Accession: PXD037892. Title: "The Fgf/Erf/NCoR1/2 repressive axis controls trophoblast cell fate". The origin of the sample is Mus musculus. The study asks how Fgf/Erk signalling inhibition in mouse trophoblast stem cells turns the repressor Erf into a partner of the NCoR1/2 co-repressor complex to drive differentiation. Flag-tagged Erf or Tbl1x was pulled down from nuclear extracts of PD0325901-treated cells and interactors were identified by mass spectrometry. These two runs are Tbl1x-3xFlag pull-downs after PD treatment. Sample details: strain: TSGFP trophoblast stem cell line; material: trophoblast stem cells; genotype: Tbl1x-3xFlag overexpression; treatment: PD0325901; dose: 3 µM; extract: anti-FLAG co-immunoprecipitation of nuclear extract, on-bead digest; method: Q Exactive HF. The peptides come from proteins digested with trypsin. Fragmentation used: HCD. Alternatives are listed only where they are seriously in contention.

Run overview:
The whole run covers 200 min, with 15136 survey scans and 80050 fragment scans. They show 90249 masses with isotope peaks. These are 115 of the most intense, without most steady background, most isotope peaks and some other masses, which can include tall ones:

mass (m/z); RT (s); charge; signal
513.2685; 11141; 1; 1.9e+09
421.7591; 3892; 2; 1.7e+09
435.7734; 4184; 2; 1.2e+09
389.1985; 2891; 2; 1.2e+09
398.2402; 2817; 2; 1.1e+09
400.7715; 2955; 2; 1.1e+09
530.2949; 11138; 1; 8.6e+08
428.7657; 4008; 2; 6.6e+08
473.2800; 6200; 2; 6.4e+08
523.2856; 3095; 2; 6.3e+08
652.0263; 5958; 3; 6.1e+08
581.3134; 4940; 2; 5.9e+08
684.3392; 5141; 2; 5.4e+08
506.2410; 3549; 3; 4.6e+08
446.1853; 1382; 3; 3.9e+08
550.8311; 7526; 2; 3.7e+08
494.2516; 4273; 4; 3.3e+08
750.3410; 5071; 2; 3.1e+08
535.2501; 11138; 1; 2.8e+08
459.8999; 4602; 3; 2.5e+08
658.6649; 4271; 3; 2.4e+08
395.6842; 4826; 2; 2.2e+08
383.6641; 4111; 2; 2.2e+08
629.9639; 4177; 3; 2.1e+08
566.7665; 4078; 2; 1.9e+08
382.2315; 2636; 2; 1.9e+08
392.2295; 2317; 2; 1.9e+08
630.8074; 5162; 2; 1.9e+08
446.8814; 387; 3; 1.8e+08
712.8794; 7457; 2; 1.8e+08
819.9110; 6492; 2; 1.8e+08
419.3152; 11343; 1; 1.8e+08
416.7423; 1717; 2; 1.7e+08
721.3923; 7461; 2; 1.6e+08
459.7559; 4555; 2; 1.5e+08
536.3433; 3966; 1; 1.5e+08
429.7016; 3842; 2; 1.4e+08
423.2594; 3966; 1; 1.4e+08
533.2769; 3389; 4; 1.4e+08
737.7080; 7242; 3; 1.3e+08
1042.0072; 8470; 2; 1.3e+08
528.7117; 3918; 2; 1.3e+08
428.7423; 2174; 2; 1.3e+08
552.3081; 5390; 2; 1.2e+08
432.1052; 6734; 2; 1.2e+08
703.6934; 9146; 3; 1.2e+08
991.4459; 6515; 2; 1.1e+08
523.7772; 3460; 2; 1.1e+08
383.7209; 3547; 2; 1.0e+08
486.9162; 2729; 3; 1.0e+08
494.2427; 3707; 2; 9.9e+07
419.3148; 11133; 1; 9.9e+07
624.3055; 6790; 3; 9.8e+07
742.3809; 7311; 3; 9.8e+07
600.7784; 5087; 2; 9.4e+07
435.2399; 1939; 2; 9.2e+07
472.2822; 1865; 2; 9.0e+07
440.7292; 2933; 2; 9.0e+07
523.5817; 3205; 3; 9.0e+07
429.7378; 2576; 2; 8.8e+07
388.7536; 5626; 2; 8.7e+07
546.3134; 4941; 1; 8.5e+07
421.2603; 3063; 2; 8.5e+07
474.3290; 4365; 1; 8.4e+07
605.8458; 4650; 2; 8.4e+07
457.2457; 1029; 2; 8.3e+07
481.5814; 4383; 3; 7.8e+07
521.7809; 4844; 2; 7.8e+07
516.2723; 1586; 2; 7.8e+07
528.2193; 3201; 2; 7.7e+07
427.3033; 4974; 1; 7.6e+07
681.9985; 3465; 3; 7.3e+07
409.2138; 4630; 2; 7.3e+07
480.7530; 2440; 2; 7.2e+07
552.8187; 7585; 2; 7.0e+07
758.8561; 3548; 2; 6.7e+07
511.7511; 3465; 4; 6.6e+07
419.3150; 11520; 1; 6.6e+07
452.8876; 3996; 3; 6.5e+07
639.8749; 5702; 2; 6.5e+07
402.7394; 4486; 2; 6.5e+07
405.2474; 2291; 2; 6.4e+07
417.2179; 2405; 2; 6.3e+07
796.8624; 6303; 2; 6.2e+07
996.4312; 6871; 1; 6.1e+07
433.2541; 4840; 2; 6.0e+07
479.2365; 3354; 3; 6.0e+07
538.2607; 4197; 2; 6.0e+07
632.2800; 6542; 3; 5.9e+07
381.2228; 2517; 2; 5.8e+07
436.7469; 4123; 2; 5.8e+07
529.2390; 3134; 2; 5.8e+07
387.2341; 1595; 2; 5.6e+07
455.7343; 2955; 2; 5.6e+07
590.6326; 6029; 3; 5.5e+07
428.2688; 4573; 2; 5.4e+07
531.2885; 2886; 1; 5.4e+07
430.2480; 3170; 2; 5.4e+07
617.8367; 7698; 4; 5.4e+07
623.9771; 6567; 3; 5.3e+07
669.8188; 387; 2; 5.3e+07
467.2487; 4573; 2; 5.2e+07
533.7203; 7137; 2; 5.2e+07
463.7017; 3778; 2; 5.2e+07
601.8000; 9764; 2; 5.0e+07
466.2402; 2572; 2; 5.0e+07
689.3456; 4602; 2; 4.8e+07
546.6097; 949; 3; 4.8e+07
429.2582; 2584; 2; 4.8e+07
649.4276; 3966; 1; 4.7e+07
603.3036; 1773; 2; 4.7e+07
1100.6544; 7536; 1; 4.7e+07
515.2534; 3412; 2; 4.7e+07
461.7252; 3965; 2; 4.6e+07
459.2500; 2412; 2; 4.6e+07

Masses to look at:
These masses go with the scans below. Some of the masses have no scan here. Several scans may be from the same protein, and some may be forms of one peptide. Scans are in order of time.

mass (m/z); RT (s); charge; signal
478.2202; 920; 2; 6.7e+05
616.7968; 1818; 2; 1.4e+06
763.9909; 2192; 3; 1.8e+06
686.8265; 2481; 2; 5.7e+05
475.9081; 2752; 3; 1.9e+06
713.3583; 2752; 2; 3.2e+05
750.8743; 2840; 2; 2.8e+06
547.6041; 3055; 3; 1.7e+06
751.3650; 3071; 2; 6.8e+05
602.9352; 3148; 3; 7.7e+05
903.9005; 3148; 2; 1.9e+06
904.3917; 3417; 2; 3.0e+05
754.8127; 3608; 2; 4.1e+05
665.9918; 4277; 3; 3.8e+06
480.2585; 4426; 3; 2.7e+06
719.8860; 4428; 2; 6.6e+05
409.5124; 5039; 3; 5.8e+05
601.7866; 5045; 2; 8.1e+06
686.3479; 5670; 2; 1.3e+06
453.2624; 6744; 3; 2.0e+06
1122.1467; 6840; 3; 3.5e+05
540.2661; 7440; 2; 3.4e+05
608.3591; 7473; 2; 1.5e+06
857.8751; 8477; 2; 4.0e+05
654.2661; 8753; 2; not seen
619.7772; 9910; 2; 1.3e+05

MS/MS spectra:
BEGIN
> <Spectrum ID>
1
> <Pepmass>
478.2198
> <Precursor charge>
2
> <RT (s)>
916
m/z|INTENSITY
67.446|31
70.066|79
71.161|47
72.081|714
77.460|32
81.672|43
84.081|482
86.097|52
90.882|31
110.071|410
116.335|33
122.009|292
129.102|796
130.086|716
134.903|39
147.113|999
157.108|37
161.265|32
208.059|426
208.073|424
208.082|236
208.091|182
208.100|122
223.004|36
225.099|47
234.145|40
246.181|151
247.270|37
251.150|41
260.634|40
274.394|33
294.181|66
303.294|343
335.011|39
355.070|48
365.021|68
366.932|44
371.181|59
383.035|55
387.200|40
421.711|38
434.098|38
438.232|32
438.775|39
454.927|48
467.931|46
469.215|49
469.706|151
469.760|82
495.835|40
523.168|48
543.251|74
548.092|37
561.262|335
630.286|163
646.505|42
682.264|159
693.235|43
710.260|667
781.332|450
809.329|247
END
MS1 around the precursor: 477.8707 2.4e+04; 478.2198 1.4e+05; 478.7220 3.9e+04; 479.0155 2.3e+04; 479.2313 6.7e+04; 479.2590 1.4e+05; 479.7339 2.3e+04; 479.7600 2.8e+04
Proposed peptide: RTESSC(mmts)VK
Probability correct: 0.90
Alternative assignments: none
Peaks accounted for:
- 72.081: immonium V
- 84.081: immonium K-NH3
- 129.102: y1-H2O+
- 130.086: y1-NH3+
- 147.113: y1+
- 246.181: y2+
- 387.200: b3+
- 469.215: p-H2O++
- 469.706: p-NH3++
- 543.251: b5-H2O+
- 561.262: b5+
- 682.264: a6+
- 693.235: b6-NH3+
- 710.260: b6+
- 781.332: a7+
- 809.329: b7+

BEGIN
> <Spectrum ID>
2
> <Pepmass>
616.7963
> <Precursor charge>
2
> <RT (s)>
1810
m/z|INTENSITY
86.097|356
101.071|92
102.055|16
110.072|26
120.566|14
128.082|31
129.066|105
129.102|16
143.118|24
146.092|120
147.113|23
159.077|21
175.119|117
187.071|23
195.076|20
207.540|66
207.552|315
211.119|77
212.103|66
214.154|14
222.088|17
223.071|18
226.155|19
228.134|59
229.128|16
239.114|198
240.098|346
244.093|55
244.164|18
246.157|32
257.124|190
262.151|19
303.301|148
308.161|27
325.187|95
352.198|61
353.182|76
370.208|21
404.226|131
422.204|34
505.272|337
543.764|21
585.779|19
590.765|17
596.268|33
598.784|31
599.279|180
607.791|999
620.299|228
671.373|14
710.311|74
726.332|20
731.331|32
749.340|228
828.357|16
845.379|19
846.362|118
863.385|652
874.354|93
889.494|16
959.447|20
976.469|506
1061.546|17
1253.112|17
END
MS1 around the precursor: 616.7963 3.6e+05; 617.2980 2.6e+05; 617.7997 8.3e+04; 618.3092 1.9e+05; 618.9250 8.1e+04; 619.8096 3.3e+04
Proposed peptide: QQINEDTGTAR
Probability correct: 0.99
Alternative assignments: none
Peaks accounted for:
- 86.097: immonium L/I
- 101.071: a1+
- 102.055: immonium E
- 159.077: int TG
- 175.119: y1+
- 228.134: int IN
- 229.128: a2+
- 239.114: b2-H2O+
- 240.098: b2-NH3+
- 244.093: int NE
- 246.157: y2+
- 257.124: b2+
- 352.198: b3-H2O+
- 353.182: b3-NH3+
- 370.208: b3+
- 404.226: y4+
- 505.272: y5+
- 543.764: y10-H2O++
- 596.268: b5-NH3+
- 607.791: p-H2O++
- 620.299: y6+
- 710.311: b6-H2O+
- 731.331: y7-H2O+
- 749.340: y7+
- 845.379: y8-H2O+
- 846.362: y8-NH3+
- 863.385: y8+
- 959.447: y9-NH3+
- 976.469: y9+

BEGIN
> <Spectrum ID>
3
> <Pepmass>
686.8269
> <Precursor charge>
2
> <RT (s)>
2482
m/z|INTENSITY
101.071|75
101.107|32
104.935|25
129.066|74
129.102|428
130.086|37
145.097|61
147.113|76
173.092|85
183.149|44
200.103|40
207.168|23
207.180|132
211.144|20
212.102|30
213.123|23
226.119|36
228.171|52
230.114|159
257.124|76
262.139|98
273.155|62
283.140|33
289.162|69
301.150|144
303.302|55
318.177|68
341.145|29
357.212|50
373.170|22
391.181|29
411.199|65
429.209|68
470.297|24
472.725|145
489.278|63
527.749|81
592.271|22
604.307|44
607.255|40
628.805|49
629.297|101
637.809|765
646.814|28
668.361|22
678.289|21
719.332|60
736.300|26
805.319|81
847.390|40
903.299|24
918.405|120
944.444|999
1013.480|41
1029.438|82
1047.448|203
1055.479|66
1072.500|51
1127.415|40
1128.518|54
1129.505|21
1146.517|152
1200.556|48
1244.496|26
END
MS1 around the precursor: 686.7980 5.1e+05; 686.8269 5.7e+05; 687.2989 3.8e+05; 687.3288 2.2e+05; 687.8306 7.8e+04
Proposed peptide: TAGAQPQDDSIGGR
Probability correct: 0.99
Alternative assignments: none
Peaks accounted for:
- 101.071: immonium Q
- 145.097: a2+
- 173.092: b2+
- 200.103: int AGA
- 212.102: b3-H2O+
- 230.114: b3+
- 257.124: int GAQ
- 273.155: a4+
- 283.140: b4-H2O+
- 289.162: y3+
- 301.150: b4+
- 341.145: int PQD
- 373.170: int DSIG
- 411.199: b5-H2O+
- 429.209: b5+
- 472.725: y9++
- 489.278: y5+
- 527.749: y10-H2O++
- 592.271: y12-NH3++
- 604.307: y6+
- 719.332: y7+
- 847.390: y8+
- 944.444: y9+
- 1055.479: y10-NH3+
- 1072.500: y10+
- 1200.556: y12+

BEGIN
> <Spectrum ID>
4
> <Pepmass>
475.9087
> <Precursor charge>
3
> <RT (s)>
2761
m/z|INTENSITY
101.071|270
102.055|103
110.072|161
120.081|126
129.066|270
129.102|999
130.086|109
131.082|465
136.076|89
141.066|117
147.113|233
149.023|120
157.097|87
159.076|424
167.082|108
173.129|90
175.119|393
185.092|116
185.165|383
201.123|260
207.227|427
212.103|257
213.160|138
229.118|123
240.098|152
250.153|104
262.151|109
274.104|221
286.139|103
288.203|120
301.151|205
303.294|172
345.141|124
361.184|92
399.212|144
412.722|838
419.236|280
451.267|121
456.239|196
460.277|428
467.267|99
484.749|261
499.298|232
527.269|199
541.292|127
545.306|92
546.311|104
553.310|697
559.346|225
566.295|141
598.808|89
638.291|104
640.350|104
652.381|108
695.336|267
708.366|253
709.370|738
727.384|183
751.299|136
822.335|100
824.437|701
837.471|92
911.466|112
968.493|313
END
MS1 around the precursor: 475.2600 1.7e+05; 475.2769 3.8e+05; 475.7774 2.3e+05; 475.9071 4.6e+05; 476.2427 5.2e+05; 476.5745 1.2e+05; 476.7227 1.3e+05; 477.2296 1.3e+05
Proposed peptide: ASADLGSPSLQHSR
Probability correct: 0.99
Alternative assignments: none
Peaks accounted for:
- 101.071: immonium Q
- 110.072: immonium H
- 131.082: a2+
- 141.066: b2-H2O+
- 157.097: int SP-CO
- 159.076: b2+
- 167.082: int SP-H2O
- 173.129: int SL-CO
- 175.119: y1+
- 185.092: int SP
- 201.123: int SL
- 212.103: b3-H2O+
- 229.118: int DL
- 262.151: y2+
- 274.104: int SAD
- 286.139: int DLG
- 345.141: b4+
- 399.212: y3+
- 412.722: y7++
- 456.239: y8++
- 484.749: y9++
- 527.269: y4+
- 541.292: y10++
- 598.808: y11++
- 640.350: y5+
- 709.370: y6-H2O+
- 727.384: y6+
- 824.437: y7+
- 911.466: y8+
- 968.493: y9+

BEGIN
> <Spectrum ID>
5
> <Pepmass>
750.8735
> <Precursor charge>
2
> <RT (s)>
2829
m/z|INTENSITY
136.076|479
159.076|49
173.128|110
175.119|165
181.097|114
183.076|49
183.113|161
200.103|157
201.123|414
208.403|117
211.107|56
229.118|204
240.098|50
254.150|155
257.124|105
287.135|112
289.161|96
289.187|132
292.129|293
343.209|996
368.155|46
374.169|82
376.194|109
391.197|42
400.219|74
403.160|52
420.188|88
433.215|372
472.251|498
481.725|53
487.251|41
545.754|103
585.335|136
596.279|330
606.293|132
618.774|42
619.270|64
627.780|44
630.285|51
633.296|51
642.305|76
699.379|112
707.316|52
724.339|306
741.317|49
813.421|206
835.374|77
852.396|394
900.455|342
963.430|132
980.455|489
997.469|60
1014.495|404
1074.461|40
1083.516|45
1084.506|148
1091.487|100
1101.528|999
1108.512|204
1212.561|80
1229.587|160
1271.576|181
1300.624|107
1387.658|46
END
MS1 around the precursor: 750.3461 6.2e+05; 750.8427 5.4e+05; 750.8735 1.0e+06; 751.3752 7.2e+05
Proposed peptide: LSAQSNSNNIEPAR
Probability correct: 0.99
Alternative assignments: none
Peaks accounted for:
- 159.076: int SA
- 173.128: a2+
- 175.119: y1+
- 183.113: b2-H2O+
- 200.103: int AQ
- 201.123: b2+
- 254.150: b3-H2O+
- 287.135: int SAQ
- 343.209: y3+
- 374.169: int SAQS
- 400.219: b4+
- 403.160: int SNSN
- 472.251: y4+
- 487.251: b5+
- 585.335: y5+
- 606.293: y11-H2O++
- 642.305: y12-NH3++
- 699.379: y6+
- 813.421: y7+
- 900.455: y8+
- 997.469: y9-NH3+
- 1014.495: y9+
- 1083.516: y10-H2O+
- 1084.506: y10-NH3+
- 1101.528: y10+
- 1212.561: y11-NH3+
- 1229.587: y11+
- 1300.624: y12+
- 1387.658: y13+

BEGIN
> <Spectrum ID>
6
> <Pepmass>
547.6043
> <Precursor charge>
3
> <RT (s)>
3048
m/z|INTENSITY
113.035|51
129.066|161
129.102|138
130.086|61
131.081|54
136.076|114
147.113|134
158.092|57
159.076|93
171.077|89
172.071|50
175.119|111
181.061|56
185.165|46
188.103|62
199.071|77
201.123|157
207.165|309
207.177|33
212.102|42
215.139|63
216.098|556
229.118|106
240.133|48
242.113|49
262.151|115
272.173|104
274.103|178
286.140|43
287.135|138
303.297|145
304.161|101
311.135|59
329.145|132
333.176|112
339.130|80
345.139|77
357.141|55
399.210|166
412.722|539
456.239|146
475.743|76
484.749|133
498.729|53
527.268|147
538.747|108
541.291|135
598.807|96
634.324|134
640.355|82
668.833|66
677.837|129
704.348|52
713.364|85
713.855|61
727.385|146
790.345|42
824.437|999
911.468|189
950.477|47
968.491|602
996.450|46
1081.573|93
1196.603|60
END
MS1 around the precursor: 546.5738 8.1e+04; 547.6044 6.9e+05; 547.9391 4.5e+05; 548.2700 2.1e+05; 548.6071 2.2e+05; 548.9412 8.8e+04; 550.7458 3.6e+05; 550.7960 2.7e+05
Relative to scan 4, the neutral mass is about 215.09 Da heavier. Recurring here: that scan's y7+, y7++, y8+, y8++, y9+, y9++, y10++ and y11++.
Proposed peptide: TNASADLGSPSLQHSR
Probability correct: 0.99
Alternative assignments: none
Peaks accounted for:
- 131.081: int AS-CO
- 158.092: y1-NH3+
- 159.076: int AS
- 175.119: y1+
- 188.103: a2+
- 199.071: b2-NH3+
- 201.123: int SL
- 216.098: b2+
- 229.118: int DL
- 242.113: int GSP
- 262.151: y2+
- 274.103: int SAD
- 286.140: int DLG
- 287.135: b3+
- 329.145: int GSPS
- 345.139: int ASAD
- 357.141: b4-NH3+
- 399.210: y3+
- 412.722: y7++
- 456.239: y8++
- 475.743: y9-H2O++
- 484.749: y9++
- 527.268: y4+
- 541.291: y10++
- 598.807: y11++
- 634.324: y12++
- 640.355: y5+
- 668.833: y13-H2O++
- 677.837: y13++
- 704.348: y14-H2O++
- 713.364: y14++
- 727.385: y6+
- 824.437: y7+
- 911.468: y8+
- 950.477: y9-H2O+
- 968.491: y9+
- 1081.573: y10+
- 1196.603: y11+

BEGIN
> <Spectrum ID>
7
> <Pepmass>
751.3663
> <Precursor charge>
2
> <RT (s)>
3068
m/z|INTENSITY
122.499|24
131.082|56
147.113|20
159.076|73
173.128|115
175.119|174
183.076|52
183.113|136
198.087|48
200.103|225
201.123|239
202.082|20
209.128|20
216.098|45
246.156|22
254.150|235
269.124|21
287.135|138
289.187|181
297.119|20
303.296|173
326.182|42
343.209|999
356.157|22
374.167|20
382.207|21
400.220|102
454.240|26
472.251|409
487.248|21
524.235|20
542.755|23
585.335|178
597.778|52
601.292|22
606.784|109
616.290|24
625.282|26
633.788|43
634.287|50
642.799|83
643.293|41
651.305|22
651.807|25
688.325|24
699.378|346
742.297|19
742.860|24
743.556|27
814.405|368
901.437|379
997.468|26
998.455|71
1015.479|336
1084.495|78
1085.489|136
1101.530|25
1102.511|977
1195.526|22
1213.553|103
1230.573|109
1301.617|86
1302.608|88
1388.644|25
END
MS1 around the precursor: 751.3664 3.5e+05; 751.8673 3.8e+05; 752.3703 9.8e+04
Against scan 5, the neutral mass is about 0.99 Da heavier. Recurring here: that scan's b2+, b4+, b5+, y1+, y3+, y4+, y5+ and y6+. Shifted by that mass: scan 5's y7+ to 814.405, y8+ to 901.437, y9+ to 1015.479, y10+ to 1102.511, y11+ to 1230.573.
Proposed peptide: LSAQSNSN(deam)NIEPAR
Probability correct: 0.98
Alternative assignments: none
Peaks accounted for:
- 131.082: int SA-CO
- 159.076: int SA
- 173.128: a2+
- 175.119: y1+
- 183.113: b2-H2O+
- 198.087: int QS-H2O
- 200.103: int AQ
- 201.123: b2+
- 202.082: int SN
- 216.098: int QS
- 246.156: y2+
- 254.150: b3-H2O+
- 269.124: int SAQ-H2O
- 287.135: int SAQ
- 326.182: y3-NH3+
- 343.209: y3+
- 374.167: int SAQS
- 382.207: b4-H2O+
- 400.220: b4+
- 454.240: y4-H2O+
- 472.251: y4+
- 487.248: b5+
- 542.755: y10-H2O++
- 585.335: y5+
- 601.292: b6+
- 606.784: y11-H2O++
- 642.799: y12-NH3++
- 651.305: y12++
- 651.807: y12++ isotope
- 688.325: b7+
- 699.378: y6+
- 814.405: y7+
- 901.437: y8+
- 997.468: y9-H2O+
- 998.455: y9-NH3+
- 1015.479: y9+
- 1084.495: y10-H2O+
- 1085.489: y10-NH3+
- 1102.511: y10+
- 1213.553: y11-NH3+
- 1230.573: y11+
- 1301.617: y12+
- 1388.644: y13+

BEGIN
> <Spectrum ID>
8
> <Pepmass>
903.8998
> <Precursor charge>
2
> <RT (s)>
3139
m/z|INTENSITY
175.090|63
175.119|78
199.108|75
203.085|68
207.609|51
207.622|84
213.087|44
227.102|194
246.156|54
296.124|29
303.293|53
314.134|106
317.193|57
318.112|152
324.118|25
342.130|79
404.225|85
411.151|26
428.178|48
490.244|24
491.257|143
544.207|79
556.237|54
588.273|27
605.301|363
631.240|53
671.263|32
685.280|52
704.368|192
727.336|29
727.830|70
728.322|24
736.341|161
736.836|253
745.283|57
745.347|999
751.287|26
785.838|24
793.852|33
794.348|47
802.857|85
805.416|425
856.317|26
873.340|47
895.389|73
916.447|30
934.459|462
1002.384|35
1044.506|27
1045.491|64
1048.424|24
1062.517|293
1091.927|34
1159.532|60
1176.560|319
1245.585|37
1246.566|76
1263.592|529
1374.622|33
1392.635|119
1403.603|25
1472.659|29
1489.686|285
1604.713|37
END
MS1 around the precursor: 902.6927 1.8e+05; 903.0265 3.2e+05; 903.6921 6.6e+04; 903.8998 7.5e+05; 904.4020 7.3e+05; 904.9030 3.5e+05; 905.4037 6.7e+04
Proposed peptide: MADPESNQETVNSSAAR
Probability correct: 0.99
Alternative assignments: none
Peaks accounted for:
- 175.090: a2+
- 175.119: y1+
- 199.108: int PE-CO
- 203.085: b2+
- 213.087: int DP
- 227.102: int PE
- 246.156: y2+
- 296.124: int PES-H2O
- 314.134: int PES
- 317.193: y3+
- 318.112: b3+
- 324.118: int DPE-H2O
- 342.130: int DPE
- 404.225: y4+
- 428.178: int PESN
- 491.257: y5+
- 544.207: b5+
- 556.237: int PESNQ
- 588.273: y6-NH3+
- 605.301: y6+
- 631.240: b6+
- 685.280: int PESNQE
- 704.368: y7+
- 736.341: y14-H2O++
- 736.836: y14-NH3++
- 745.283: b7+
- 745.347: y14++
- 793.852: y15-H2O++
- 794.348: y15-NH3++
- 802.857: y15++
- 805.416: y8+
- 856.317: b8-NH3+
- 873.340: b8+
- 895.389: p-NH3++
- 916.447: y9-H2O+
- 934.459: y9+
- 1002.384: b9+
- 1044.506: y10-H2O+
- 1045.491: y10-NH3+
- 1062.517: y10+
- 1159.532: y11-NH3+
- 1176.560: y11+
- 1245.585: y12-H2O+
- 1246.566: y12-NH3+
- 1263.592: y12+
- 1374.622: y13-H2O+
- 1392.635: y13+
- 1472.659: y14-NH3+
- 1489.686: y14+
- 1604.713: y15+

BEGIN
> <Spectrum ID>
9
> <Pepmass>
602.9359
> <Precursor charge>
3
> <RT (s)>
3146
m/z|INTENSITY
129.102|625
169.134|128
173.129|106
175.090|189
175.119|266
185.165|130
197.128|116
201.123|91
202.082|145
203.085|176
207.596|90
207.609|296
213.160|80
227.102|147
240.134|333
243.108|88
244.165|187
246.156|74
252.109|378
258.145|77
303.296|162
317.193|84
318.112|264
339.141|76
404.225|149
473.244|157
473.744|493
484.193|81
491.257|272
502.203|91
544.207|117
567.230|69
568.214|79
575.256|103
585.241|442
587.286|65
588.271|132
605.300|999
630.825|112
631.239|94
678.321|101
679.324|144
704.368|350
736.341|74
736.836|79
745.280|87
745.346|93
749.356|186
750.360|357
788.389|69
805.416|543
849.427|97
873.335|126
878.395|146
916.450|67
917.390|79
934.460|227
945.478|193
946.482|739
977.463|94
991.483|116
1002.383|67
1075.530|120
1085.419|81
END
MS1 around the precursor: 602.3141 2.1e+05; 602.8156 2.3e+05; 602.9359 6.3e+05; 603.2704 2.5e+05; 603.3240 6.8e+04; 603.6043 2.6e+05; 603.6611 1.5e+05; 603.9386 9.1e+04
Same neutral mass as scan 8, in a different charge state and at about the same time. Recurring here: that scan's y3+, y4+, y5+, y6+, y7+, y8+, y9+ and y14++.
Proposed peptide: MADPESNQETVNSSAAR
Probability correct: 0.99
Alternative assignments: none
Peaks accounted for:
- 173.129: int TV-CO
- 175.090: a2+
- 175.119: y1+
- 201.123: int TV
- 202.082: int SN
- 203.085: b2+
- 227.102: int PE
- 243.108: int NQ
- 246.156: y2+
- 317.193: y3+
- 318.112: b3+
- 404.225: y4+
- 473.244: y5-H2O+
- 491.257: y5+
- 544.207: b5+
- 587.286: y6-H2O+
- 588.271: y6-NH3+
- 605.300: y6+
- 631.239: b6+
- 704.368: y7+
- 736.341: y14-H2O++
- 736.836: y14-NH3++
- 745.280: b7+
- 745.346: y14++
- 788.389: y8-NH3+
- 805.416: y8+
- 873.335: b8+
- 916.450: y9-H2O+
- 934.460: y9+
- 1002.383: b9+
- 1085.419: b10-H2O+

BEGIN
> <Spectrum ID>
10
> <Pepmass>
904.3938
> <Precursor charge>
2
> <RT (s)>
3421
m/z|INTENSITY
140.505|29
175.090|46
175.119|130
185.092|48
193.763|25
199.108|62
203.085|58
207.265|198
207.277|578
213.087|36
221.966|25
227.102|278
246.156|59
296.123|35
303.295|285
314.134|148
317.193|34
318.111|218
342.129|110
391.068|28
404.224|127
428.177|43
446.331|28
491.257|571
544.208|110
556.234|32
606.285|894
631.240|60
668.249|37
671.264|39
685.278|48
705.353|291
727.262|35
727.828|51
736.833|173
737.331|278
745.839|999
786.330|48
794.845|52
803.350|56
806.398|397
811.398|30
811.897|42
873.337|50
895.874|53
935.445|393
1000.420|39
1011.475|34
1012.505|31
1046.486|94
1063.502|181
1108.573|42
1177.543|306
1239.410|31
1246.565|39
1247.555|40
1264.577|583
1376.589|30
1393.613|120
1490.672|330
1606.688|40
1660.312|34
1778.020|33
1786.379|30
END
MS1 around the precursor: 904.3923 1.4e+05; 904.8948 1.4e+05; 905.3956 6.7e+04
Relative to scan 9, this peptide measures about 0.99 Da heavier. The peaks in common include that scan's b5+, b6+, b8+, y1+, y2+, y3+, y4+ and y5+. Shifted by that mass, divided by the ion's charge: that scan's y6+ to 606.285, y7+ to 705.353, y8+ to 806.398, y9+ to 935.445, y14++ to 745.839.
Proposed peptide: MADPESNQETVN(deam)SSAAR
Probability correct: 0.99
Alternative assignments: none
Peaks accounted for:
- 175.090: a2+
- 175.119: y1+
- 185.092: int DP-CO
- 199.108: int PE-CO
- 203.085: b2+
- 213.087: int DP
- 227.102: int PE
- 246.156: y2+
- 296.123: int PES-H2O
- 314.134: int PES
- 317.193: y3+
- 318.111: b3+
- 342.129: int DPE
- 404.224: y4+
- 428.177: int PESN
- 491.257: y5+
- 544.208: b5+
- 556.234: int PESNQ
- 606.285: y6+
- 631.240: b6+
- 685.278: int PESNQE
- 705.353: y7+
- 736.833: y14-H2O++
- 737.331: y14-NH3++
- 745.839: y14++
- 794.845: y15-NH3++
- 803.350: y15++
- 806.398: y8+
- 873.337: b8+
- 895.874: p-NH3++
- 935.445: y9+
- 1063.502: y10+
- 1177.543: y11+
- 1246.565: y12-H2O+
- 1247.555: y12-NH3+
- 1264.577: y12+
- 1376.589: y13-NH3+
- 1393.613: y13+
- 1490.672: y14+

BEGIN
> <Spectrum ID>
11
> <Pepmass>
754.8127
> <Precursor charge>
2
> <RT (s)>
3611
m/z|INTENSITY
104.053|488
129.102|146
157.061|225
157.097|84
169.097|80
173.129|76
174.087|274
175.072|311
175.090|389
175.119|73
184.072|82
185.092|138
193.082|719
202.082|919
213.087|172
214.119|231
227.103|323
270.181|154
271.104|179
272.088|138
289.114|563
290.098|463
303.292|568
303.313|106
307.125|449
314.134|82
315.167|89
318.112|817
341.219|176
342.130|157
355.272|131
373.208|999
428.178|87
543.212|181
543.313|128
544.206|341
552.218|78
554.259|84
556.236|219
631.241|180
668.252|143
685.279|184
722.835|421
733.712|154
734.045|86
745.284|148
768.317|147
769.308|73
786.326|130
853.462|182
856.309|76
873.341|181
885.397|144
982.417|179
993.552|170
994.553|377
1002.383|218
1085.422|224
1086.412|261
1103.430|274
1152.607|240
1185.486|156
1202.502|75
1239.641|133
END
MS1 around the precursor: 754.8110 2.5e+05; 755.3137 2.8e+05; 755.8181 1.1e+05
Relative to scan 8, this peptide measures about 298.17 Da lighter. Shared peaks include scan 8's b3+, b5+, b6+, b7+, b8+ and b9+. Moved by the same mass: that scan's y5+ to 193.082 (y2+ here), y6+ to 307.125 (y3+ here).
Proposed peptide: MADPESNQETVNSS
Probability correct: 0.99
Alternative assignments: none
Peaks accounted for:
- 104.053: immonium M
- 174.087: int SN-CO
- 175.072: y2-H2O+
- 175.090: a2+
- 184.072: int SN-H2O
- 185.092: int DP-CO
- 193.082: y2+
- 202.082: int SN
- 213.087: int DP
- 214.119: int VN
- 227.103: int PE
- 289.114: y3-H2O+
- 290.098: y3-NH3+
- 307.125: y3+
- 314.134: int PES
- 315.167: int TVN
- 318.112: b3+
- 342.130: int DPE
- 428.178: int PESN
- 544.206: b5+
- 556.236: int PESNQ
- 631.241: b6+
- 685.279: int PESNQE
- 745.284: b7+
- 856.309: b8-NH3+
- 873.341: b8+
- 1002.383: b9+
- 1085.422: b10-H2O+
- 1086.412: b10-NH3+
- 1103.430: b10+
- 1202.502: b11+

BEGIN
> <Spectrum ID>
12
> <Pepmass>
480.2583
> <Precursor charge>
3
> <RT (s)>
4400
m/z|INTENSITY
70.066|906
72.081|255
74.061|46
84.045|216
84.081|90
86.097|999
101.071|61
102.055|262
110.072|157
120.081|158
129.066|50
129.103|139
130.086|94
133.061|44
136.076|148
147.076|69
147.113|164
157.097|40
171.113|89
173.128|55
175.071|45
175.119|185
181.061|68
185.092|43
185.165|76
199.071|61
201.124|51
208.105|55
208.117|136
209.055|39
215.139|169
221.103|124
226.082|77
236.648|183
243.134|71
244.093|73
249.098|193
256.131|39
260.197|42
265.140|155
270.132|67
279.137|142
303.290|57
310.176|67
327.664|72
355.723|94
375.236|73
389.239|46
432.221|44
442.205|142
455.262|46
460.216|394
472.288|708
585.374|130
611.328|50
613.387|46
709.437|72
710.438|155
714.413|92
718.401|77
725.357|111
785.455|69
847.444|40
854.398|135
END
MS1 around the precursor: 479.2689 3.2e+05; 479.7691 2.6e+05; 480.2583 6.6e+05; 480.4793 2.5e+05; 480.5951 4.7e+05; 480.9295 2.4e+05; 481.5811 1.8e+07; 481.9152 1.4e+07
Proposed peptide: RSESPPAELPSLR
Probability correct: 0.99
Alternative assignments: none
Peaks accounted for:
- 70.066: immonium P
- 84.045: immonium E-H2O
- 86.097: immonium L/I
- 102.055: immonium E
- 157.097: int SP-CO
- 173.128: int SL-CO
- 175.119: y1+
- 185.092: int SP
- 201.124: int SL
- 215.139: int EL-CO
- 236.648: y4++
- 243.134: int EL
- 270.132: b5-H2O++
- 279.137: b5++
- 327.664: b6++
- 375.236: y3+
- 432.221: a4+
- 442.205: b4-H2O+
- 455.262: y4-NH3+
- 460.216: b4+
- 472.288: y4+
- 585.374: y5+
- 714.413: y6+
- 725.357: b7+
- 785.455: y7+
- 854.398: b8+

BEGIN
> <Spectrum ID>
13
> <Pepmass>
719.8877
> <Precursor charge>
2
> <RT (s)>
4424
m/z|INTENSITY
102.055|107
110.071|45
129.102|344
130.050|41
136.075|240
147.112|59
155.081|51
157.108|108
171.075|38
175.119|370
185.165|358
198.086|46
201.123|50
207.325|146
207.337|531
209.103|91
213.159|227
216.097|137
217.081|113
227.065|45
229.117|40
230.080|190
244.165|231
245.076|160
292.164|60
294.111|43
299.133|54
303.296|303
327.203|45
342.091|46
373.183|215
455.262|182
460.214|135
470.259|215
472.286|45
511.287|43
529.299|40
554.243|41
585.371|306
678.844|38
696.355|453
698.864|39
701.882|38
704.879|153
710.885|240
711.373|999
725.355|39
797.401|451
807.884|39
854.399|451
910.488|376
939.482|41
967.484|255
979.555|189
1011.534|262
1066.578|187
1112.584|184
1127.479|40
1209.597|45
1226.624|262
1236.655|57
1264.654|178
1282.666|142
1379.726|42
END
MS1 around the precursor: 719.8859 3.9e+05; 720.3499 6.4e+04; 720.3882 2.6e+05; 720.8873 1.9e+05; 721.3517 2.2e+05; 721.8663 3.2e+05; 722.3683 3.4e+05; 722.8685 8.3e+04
The same neutral mass as scan 12, in a different charge state and at about the same time. Shared peaks include that scan's b4+, b7+, b8+, y1+, y4+ and y5+.
Proposed peptide: RSESPPAELPSLR
Probability correct: 0.95
Alternative assignments: none
Peaks accounted for:
- 102.055: immonium E
- 157.108: y1-H2O+
- 175.119: y1+
- 373.183: b3+
- 455.262: y4-NH3+
- 460.214: b4+
- 472.286: y4+
- 585.371: y5+
- 710.885: p-H2O++
- 711.373: p-NH3++
- 725.355: b7+
- 854.399: b8+
- 939.482: a9+
- 967.484: b9+
- 979.555: y9+
- 1066.578: y10+
- 1236.655: a12+
- 1264.654: b12+
- 1282.666: y12+

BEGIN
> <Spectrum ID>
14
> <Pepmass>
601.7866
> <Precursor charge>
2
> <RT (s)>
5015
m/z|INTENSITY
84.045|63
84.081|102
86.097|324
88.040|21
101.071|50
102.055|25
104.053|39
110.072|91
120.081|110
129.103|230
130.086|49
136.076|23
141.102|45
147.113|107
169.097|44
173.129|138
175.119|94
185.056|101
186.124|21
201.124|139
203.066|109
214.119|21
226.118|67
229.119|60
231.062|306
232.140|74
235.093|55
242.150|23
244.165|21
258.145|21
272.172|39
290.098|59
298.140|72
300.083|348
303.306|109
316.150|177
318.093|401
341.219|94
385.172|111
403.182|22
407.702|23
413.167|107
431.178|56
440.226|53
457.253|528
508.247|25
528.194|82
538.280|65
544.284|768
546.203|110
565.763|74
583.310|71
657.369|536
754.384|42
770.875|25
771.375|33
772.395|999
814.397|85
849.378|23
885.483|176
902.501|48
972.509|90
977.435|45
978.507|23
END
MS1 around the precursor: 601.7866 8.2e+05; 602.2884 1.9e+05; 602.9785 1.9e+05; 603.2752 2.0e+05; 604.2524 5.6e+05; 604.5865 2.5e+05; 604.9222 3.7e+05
Proposed peptide: DDSLDLSPQGR
Probability correct: 0.99
Alternative assignments: none
Peaks accounted for:
- 84.045: immonium Q-NH3
- 86.097: immonium L/I
- 88.040: a1+
- 101.071: immonium Q
- 173.129: int SL-CO
- 175.119: y1+
- 201.124: int SL
- 203.066: a2+
- 226.118: int PQ
- 229.119: int LD
- 231.062: b2+
- 232.140: y2+
- 290.098: a3+
- 298.140: int DSL-H2O
- 300.083: b3-H2O+
- 316.150: int DSL
- 318.093: b3+
- 403.182: a4+
- 413.167: b4-H2O+
- 431.178: b4+
- 440.226: y4-NH3+
- 457.253: y4+
- 528.194: b5-H2O+
- 544.284: y5+
- 546.203: b5+
- 657.369: y6+
- 754.384: y7-H2O+
- 772.395: y7+
- 885.483: y8+
- 972.509: y9+

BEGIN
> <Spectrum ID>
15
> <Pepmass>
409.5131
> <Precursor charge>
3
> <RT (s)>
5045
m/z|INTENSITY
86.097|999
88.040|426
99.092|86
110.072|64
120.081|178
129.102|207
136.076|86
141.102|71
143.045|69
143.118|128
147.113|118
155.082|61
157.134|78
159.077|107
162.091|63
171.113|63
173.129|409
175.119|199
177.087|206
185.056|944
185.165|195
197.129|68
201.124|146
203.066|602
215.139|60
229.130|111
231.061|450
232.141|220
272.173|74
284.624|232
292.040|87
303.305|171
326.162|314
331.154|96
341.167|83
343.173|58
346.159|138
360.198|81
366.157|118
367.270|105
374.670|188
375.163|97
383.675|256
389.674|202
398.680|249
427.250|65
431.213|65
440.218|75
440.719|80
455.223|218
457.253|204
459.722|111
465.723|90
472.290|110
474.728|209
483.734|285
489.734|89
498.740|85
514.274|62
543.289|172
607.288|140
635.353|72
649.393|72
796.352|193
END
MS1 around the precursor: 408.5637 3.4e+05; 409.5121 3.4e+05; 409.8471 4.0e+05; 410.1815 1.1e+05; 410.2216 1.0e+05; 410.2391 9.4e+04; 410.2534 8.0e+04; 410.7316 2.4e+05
Proposed peptide: none found

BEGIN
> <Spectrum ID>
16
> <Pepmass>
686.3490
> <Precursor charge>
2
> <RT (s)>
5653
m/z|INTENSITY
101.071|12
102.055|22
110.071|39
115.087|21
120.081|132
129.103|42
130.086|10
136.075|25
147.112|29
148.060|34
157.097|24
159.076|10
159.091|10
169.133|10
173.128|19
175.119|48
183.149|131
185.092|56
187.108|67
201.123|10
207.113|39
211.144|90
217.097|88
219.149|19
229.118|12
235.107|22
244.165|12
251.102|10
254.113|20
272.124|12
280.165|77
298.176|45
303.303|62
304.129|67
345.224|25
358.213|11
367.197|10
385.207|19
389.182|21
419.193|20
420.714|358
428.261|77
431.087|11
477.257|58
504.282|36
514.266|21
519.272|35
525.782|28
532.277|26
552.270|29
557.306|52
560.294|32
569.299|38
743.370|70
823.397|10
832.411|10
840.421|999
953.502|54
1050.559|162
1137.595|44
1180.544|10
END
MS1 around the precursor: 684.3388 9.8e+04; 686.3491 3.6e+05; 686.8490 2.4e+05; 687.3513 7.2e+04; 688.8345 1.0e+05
Proposed peptide: FSSPLPGEEPVGR
Probability correct: 0.99
Alternative assignments: none
Peaks accounted for:
- 102.055: immonium E
- 120.081: immonium F
- 129.103: int VG-CO
- 157.097: int VG
- 175.119: y1+
- 183.149: int PL-CO
- 185.092: int SP
- 207.113: a2+
- 211.144: int PL
- 217.097: b2-H2O+
- 235.107: b2+
- 254.113: int SSP-H2O
- 272.124: int SSP
- 280.165: int SPL-H2O
- 298.176: int SPL
- 304.129: b3-H2O+
- 385.207: int SSPL
- 419.193: b4+
- 420.714: y8++
- 428.261: y4+
- 477.257: y9++
- 504.282: a5+
- 514.266: b5-H2O+
- 525.782: y10++
- 532.277: b5+
- 557.306: y5+
- 560.294: y11-H2O++
- 569.299: y11++
- 743.370: y7+
- 823.397: y8-NH3+
- 840.421: y8+
- 953.502: y9+
- 1050.559: y10+
- 1137.595: y11+

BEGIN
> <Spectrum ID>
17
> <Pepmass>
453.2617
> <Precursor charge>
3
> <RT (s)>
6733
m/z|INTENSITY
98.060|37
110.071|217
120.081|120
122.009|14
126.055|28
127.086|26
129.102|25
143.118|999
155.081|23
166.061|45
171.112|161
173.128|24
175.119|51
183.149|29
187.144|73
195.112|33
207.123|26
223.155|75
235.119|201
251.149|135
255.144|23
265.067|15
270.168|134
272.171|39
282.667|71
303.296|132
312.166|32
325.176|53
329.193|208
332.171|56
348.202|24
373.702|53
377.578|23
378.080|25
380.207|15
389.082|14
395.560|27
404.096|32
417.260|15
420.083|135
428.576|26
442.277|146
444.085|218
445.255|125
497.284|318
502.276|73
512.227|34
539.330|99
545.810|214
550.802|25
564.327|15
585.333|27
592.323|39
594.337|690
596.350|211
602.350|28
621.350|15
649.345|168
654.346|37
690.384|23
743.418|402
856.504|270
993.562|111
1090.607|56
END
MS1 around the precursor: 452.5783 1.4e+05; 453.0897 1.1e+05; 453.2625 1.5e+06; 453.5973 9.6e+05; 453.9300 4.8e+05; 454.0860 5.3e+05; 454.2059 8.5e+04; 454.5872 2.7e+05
Proposed peptide: GLPPHLFGPLGPR
Probability correct: 0.99
Alternative assignments: none
Peaks accounted for:
- 110.071: immonium H
- 120.081: immonium F
- 127.086: int GP-CO
- 143.118: a2+
- 155.081: int GP
- 171.112: b2+
- 175.119: y1+
- 195.112: int PP
- 207.123: int PH-CO
- 223.155: int HL-CO
- 235.119: int PH
- 251.149: int HL
- 255.144: y2-NH3+
- 270.168: y5++
- 272.171: y2+
- 312.166: y3-NH3+
- 329.193: y3+
- 332.171: int PPH
- 348.202: int PHL
- 442.277: y4+
- 445.255: int LPPH
- 497.284: y9++
- 502.276: b5+
- 539.330: y5+
- 545.810: y10++
- 592.323: int PPHLF
- 594.337: y11++
- 596.350: y6+
- 649.345: int PPHLFG
- 743.418: y7+
- 856.504: y8+
- 993.562: y9+
- 1090.607: y10+

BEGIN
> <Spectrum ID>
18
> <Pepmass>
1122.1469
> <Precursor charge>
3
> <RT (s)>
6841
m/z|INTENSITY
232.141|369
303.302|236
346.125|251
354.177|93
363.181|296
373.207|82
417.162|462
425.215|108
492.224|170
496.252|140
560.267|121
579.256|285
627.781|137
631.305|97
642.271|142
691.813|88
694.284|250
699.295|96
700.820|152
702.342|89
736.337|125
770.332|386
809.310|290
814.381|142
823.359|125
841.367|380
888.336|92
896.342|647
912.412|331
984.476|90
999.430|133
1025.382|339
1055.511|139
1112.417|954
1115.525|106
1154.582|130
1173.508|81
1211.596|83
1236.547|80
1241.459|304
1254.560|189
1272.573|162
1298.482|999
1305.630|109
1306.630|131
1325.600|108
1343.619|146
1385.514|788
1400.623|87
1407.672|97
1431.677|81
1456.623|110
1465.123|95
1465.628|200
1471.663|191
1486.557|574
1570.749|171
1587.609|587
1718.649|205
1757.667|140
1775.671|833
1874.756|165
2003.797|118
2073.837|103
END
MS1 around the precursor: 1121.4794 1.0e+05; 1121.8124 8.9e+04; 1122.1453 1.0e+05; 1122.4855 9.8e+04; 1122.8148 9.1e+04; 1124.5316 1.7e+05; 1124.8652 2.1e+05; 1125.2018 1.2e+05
Proposed peptide: TDEAPQGAAASSSVAGAVGM(ox)TTSGESESDDSEMGR via the M+3 peak
Probability correct: 0.90
Alternative assignments: none
Peaks accounted for:
- 232.141: y2+
- 346.125: b3+
- 354.177: int APQG
- 363.181: y3+
- 417.162: b4+
- 425.215: int PQGAA
- 492.224: y4+
- 496.252: int PQGAAA
- 579.256: y5+
- 642.271: b6+
- 694.284: y6+
- 699.295: b7+
- 770.332: b8+
- 809.310: y7+
- 823.359: b9-H2O+
- 841.367: b9+
- 896.342: y8+
- 912.412: b10+
- 999.430: b11+
- 1025.382: y9+
- 1112.417: y10+
- 1173.508: b13+
- 1241.459: y11+
- 1254.560: b14-H2O+
- 1272.573: b14+
- 1298.482: y12+
- 1325.600: b15-H2O+
- 1343.619: b15+
- 1385.514: y13+
- 1400.623: b16+
- 1471.663: b17+
- 1486.557: y14+
- 1570.749: b18+
- 1587.609: y15+

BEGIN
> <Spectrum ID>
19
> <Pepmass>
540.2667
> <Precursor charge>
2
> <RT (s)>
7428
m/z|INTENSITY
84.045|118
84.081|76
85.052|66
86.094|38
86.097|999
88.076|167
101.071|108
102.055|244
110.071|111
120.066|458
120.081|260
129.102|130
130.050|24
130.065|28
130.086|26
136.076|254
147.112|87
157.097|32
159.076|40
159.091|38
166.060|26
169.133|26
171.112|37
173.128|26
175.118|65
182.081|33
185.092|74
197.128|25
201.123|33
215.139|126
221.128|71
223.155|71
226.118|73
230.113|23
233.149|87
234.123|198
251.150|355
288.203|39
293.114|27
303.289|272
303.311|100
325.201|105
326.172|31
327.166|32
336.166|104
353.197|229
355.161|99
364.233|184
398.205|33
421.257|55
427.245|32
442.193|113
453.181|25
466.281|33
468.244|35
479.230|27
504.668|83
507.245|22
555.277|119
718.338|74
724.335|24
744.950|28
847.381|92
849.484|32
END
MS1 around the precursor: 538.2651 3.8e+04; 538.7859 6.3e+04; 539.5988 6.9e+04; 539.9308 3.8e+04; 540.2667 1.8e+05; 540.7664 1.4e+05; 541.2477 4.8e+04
Proposed peptide: SPQELYELT
Probability correct: 0.99
Alternative assignments: none
Peaks accounted for:
- 84.045: immonium E-H2O
- 86.097: immonium L/I
- 101.071: immonium Q
- 102.055: y1-H2O+
- 120.066: y1+
- 136.076: immonium Y
- 157.097: a2+
- 185.092: b2+
- 215.139: y2-H2O+
- 226.118: int PQ
- 233.149: y2+
- 293.114: int YE
- 355.161: int PQE
- 442.193: b4+
- 468.244: int PQEL
- 507.245: y4-H2O+
- 555.277: b5+
- 718.338: b6+
- 847.381: b7+

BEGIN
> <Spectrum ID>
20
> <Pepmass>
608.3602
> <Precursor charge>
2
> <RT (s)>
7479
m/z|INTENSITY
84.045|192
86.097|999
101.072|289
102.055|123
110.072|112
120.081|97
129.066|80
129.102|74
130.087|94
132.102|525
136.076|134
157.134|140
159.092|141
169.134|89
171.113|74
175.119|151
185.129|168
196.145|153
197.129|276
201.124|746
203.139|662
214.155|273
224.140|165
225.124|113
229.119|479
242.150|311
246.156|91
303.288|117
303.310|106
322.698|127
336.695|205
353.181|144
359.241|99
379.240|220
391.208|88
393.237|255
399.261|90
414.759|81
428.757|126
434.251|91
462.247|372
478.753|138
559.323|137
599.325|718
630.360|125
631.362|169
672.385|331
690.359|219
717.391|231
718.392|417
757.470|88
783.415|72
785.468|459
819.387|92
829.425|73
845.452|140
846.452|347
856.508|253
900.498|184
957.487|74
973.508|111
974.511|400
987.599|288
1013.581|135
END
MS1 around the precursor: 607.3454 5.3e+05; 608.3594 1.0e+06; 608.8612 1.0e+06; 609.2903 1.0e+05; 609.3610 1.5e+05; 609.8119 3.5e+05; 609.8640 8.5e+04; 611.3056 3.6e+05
Proposed peptide: VEPVGHAPLLAL
Probability correct: 0.70
Alternative assignments: none
Peaks accounted for:
- 84.045: immonium E-H2O
- 86.097: immonium L/I
- 102.055: immonium E
- 110.072: immonium H
- 132.102: y1+
- 185.129: y2-H2O+
- 201.124: a2+
- 203.139: y2+
- 229.119: b2+
- 391.208: int PVGH
- 462.247: int PVGHA
- 690.359: b7+
- 900.498: b9+
- 987.599: y10+
- 1013.581: b10+

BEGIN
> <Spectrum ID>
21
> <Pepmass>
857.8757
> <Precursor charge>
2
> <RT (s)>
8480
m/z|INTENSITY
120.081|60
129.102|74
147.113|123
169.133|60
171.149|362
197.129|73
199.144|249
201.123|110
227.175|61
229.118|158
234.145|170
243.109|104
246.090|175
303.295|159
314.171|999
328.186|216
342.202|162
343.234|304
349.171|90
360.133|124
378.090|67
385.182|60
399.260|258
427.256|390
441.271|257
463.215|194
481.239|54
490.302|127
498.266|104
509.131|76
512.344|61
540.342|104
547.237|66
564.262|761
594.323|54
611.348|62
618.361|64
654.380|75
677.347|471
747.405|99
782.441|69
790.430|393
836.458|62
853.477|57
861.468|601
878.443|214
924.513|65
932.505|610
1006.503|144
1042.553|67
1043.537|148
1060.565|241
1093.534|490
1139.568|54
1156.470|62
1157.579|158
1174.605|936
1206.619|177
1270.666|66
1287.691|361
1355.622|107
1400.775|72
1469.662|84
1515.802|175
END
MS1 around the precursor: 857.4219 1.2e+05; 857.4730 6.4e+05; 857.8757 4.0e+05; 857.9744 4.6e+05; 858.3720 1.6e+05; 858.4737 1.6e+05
Proposed peptide: MNNC(mmts)LSQMEQFPVK
Probability correct: 0.99
Alternative assignments: none
Peaks accounted for:
- 120.081: immonium F
- 129.102: y1-H2O+
- 147.113: y1+
- 246.090: b2+
- 343.234: y3+
- 360.133: b3+
- 490.302: y4+
- 509.131: b4+
- 618.361: y5+
- 747.405: y6+
- 878.443: y7+
- 1006.503: y8+
- 1093.534: y9+
- 1206.619: y10+
- 1355.622: y11+
- 1469.662: y12+
Further peaks fit a co-eluting peptide: VVDLLNQAALITNDSK/2 at m/z 857.47, with b2+ 199.144, y2+ 234.145, b3+ 314.171, y3+ 349.171, b4+ 427.256, y4+ 463.215, b5+ 540.342, y5+ 564.262, b6+ 654.380, y6+ 677.347, b7+ 782.441, y7+ 790.430, b8+ 853.477, y8+ 861.468, b9+ 924.513, y9+ 932.505, y10+ 1060.565, y11+ 1174.605, y12+ 1287.691, y13+ 1400.775, y14+ 1515.802

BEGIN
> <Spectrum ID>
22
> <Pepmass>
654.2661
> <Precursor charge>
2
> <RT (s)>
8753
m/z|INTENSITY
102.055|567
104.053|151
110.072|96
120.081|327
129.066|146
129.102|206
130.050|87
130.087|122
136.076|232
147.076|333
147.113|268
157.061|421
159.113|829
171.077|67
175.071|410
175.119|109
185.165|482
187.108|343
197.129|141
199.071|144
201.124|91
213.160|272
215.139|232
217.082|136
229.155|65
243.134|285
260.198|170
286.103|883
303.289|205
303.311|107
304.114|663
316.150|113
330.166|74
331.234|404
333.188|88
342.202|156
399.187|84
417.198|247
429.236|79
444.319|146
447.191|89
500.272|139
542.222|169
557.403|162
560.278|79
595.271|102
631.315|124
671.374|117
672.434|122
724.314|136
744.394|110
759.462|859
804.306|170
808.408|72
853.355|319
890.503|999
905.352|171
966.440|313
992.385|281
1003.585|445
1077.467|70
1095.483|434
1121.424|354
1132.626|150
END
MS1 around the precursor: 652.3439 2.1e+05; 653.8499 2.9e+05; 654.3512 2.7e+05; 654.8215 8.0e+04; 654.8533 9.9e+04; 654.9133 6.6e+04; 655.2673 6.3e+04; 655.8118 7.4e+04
Proposed peptide: SVESTC(mmts)LC(mmts)FAR
Probability correct: 0.99
Alternative assignments: none
Peaks accounted for:
- 102.055: immonium E
- 120.081: immonium F
- 159.113: a2+
- 175.119: y1+
- 187.108: b2+
- 316.150: b3+
- 542.222: y4+
- 804.306: y6+
- 905.352: y7+
- 992.385: y8+
- 1121.424: y9+
Further peaks fit a co-eluting peptide: SSELMSDLIALK/2 at m/z 653.85, with y1+ 147.113, b2+ 175.071, y2+ 260.198, b3+ 304.114, y3+ 331.234, b4+ 417.198, y4+ 444.319, y5+ 557.403, y6+ 672.434, y7+ 759.462, y8+ 890.503, y9+ 1003.585, y10+ 1132.626

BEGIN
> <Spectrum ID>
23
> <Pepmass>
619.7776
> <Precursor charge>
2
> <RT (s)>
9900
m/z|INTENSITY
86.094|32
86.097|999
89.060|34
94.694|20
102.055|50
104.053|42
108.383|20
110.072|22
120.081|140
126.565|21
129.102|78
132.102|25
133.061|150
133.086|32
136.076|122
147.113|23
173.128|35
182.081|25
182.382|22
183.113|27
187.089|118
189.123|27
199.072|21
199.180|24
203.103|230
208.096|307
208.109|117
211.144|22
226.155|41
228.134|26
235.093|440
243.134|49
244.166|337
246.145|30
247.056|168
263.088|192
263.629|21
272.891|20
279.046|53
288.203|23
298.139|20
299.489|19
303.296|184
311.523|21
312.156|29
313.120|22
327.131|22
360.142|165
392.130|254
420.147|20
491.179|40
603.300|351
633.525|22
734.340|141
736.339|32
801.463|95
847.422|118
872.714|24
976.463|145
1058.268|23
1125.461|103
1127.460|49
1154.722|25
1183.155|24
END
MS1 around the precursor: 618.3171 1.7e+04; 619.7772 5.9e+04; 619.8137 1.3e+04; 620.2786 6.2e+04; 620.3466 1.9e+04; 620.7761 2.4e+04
Proposed peptide: IC(mmts)ELMPC(mmts)LPK
Probability correct: 0.99
Alternative assignments: none
Peaks accounted for:
- 86.097: immonium L/I
- 102.055: immonium E
- 104.053: immonium M
- 129.102: y1-H2O+
- 147.113: y1+
- 211.144: int LP
- 226.155: y2-H2O+
- 235.093: a2+
- 243.134: int EL
- 244.166: y2+
- 247.056: int PC(mmts)
- 263.088: b2+
- 279.046: int C(mmts)E
- 360.142: int PC(mmts)L
- 392.130: b3+
- 491.179: int LMPC(mmts)
- 603.300: y5+
- 734.340: y6+
- 847.422: y7+
- 976.463: y8+
- 1125.461: y9+

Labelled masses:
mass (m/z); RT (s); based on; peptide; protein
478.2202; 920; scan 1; RTESSC(mmts)VK; Trip12
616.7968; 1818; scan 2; QQINEDTGTAR; Trip12
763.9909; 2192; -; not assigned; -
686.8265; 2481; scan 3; TAGAQPQDDSIGGR; Trip12
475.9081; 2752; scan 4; ASADLGSPSLQHSR; Trip12
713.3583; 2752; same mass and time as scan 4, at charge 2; ASADLGSPSLQHSR; Trip12
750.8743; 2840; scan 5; LSAQSNSNNIEPAR; Trip12
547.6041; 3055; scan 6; TNASADLGSPSLQHSR; Trip12
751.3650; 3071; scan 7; LSAQSNSN(deam)NIEPAR; Trip12
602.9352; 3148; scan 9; MADPESNQETVNSSAAR; Trip12
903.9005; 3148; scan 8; MADPESNQETVNSSAAR; Trip12
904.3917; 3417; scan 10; MADPESNQETVN(deam)SSAAR; Trip12
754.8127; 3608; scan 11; MADPESNQETVNSS; Trip12
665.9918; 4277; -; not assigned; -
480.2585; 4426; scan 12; RSESPPAELPSLR; Trip12
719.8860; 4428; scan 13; RSESPPAELPSLR; Trip12
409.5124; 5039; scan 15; not assigned; -
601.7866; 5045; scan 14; DDSLDLSPQGR; Trip12
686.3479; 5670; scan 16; FSSPLPGEEPVGR; Trip12
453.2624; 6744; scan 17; GLPPHLFGPLGPR; Trip12
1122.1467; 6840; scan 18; TDEAPQGAAASSSVAGAVGM(ox)TTSGESESDDSEMGR via the M+3 peak; Trip12
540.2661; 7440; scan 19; SPQELYELT; Trip12
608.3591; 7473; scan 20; VEPVGHAPLLAL (uncertain); Trip12, if the peptide is right
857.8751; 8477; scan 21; MNNC(mmts)LSQMEQFPVK; Trip12
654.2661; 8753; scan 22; SVESTC(mmts)LC(mmts)FAR; Trip12
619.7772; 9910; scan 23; IC(mmts)ELMPC(mmts)LPK; Trip12

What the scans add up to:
- Scans 1, 2, 3, 4, 5, 6, 7, 8, 9, 10, 11, 12, 13, 14, 16, 17, 18, 19, 21, 22 and 23: 17 peptides of E3 ubiquitin-protein ligase TRIP12 (Trip12, G5E870). These scans cover residues 20-33, 151-158, 309-321, 356-407, 416-428, 624-634, 726-734, 737-746, 817-827, 1002-1028, 1086-1099, 1227-1239 and 1255-1268 of its 2025 residues. Scan 20 may belong here too.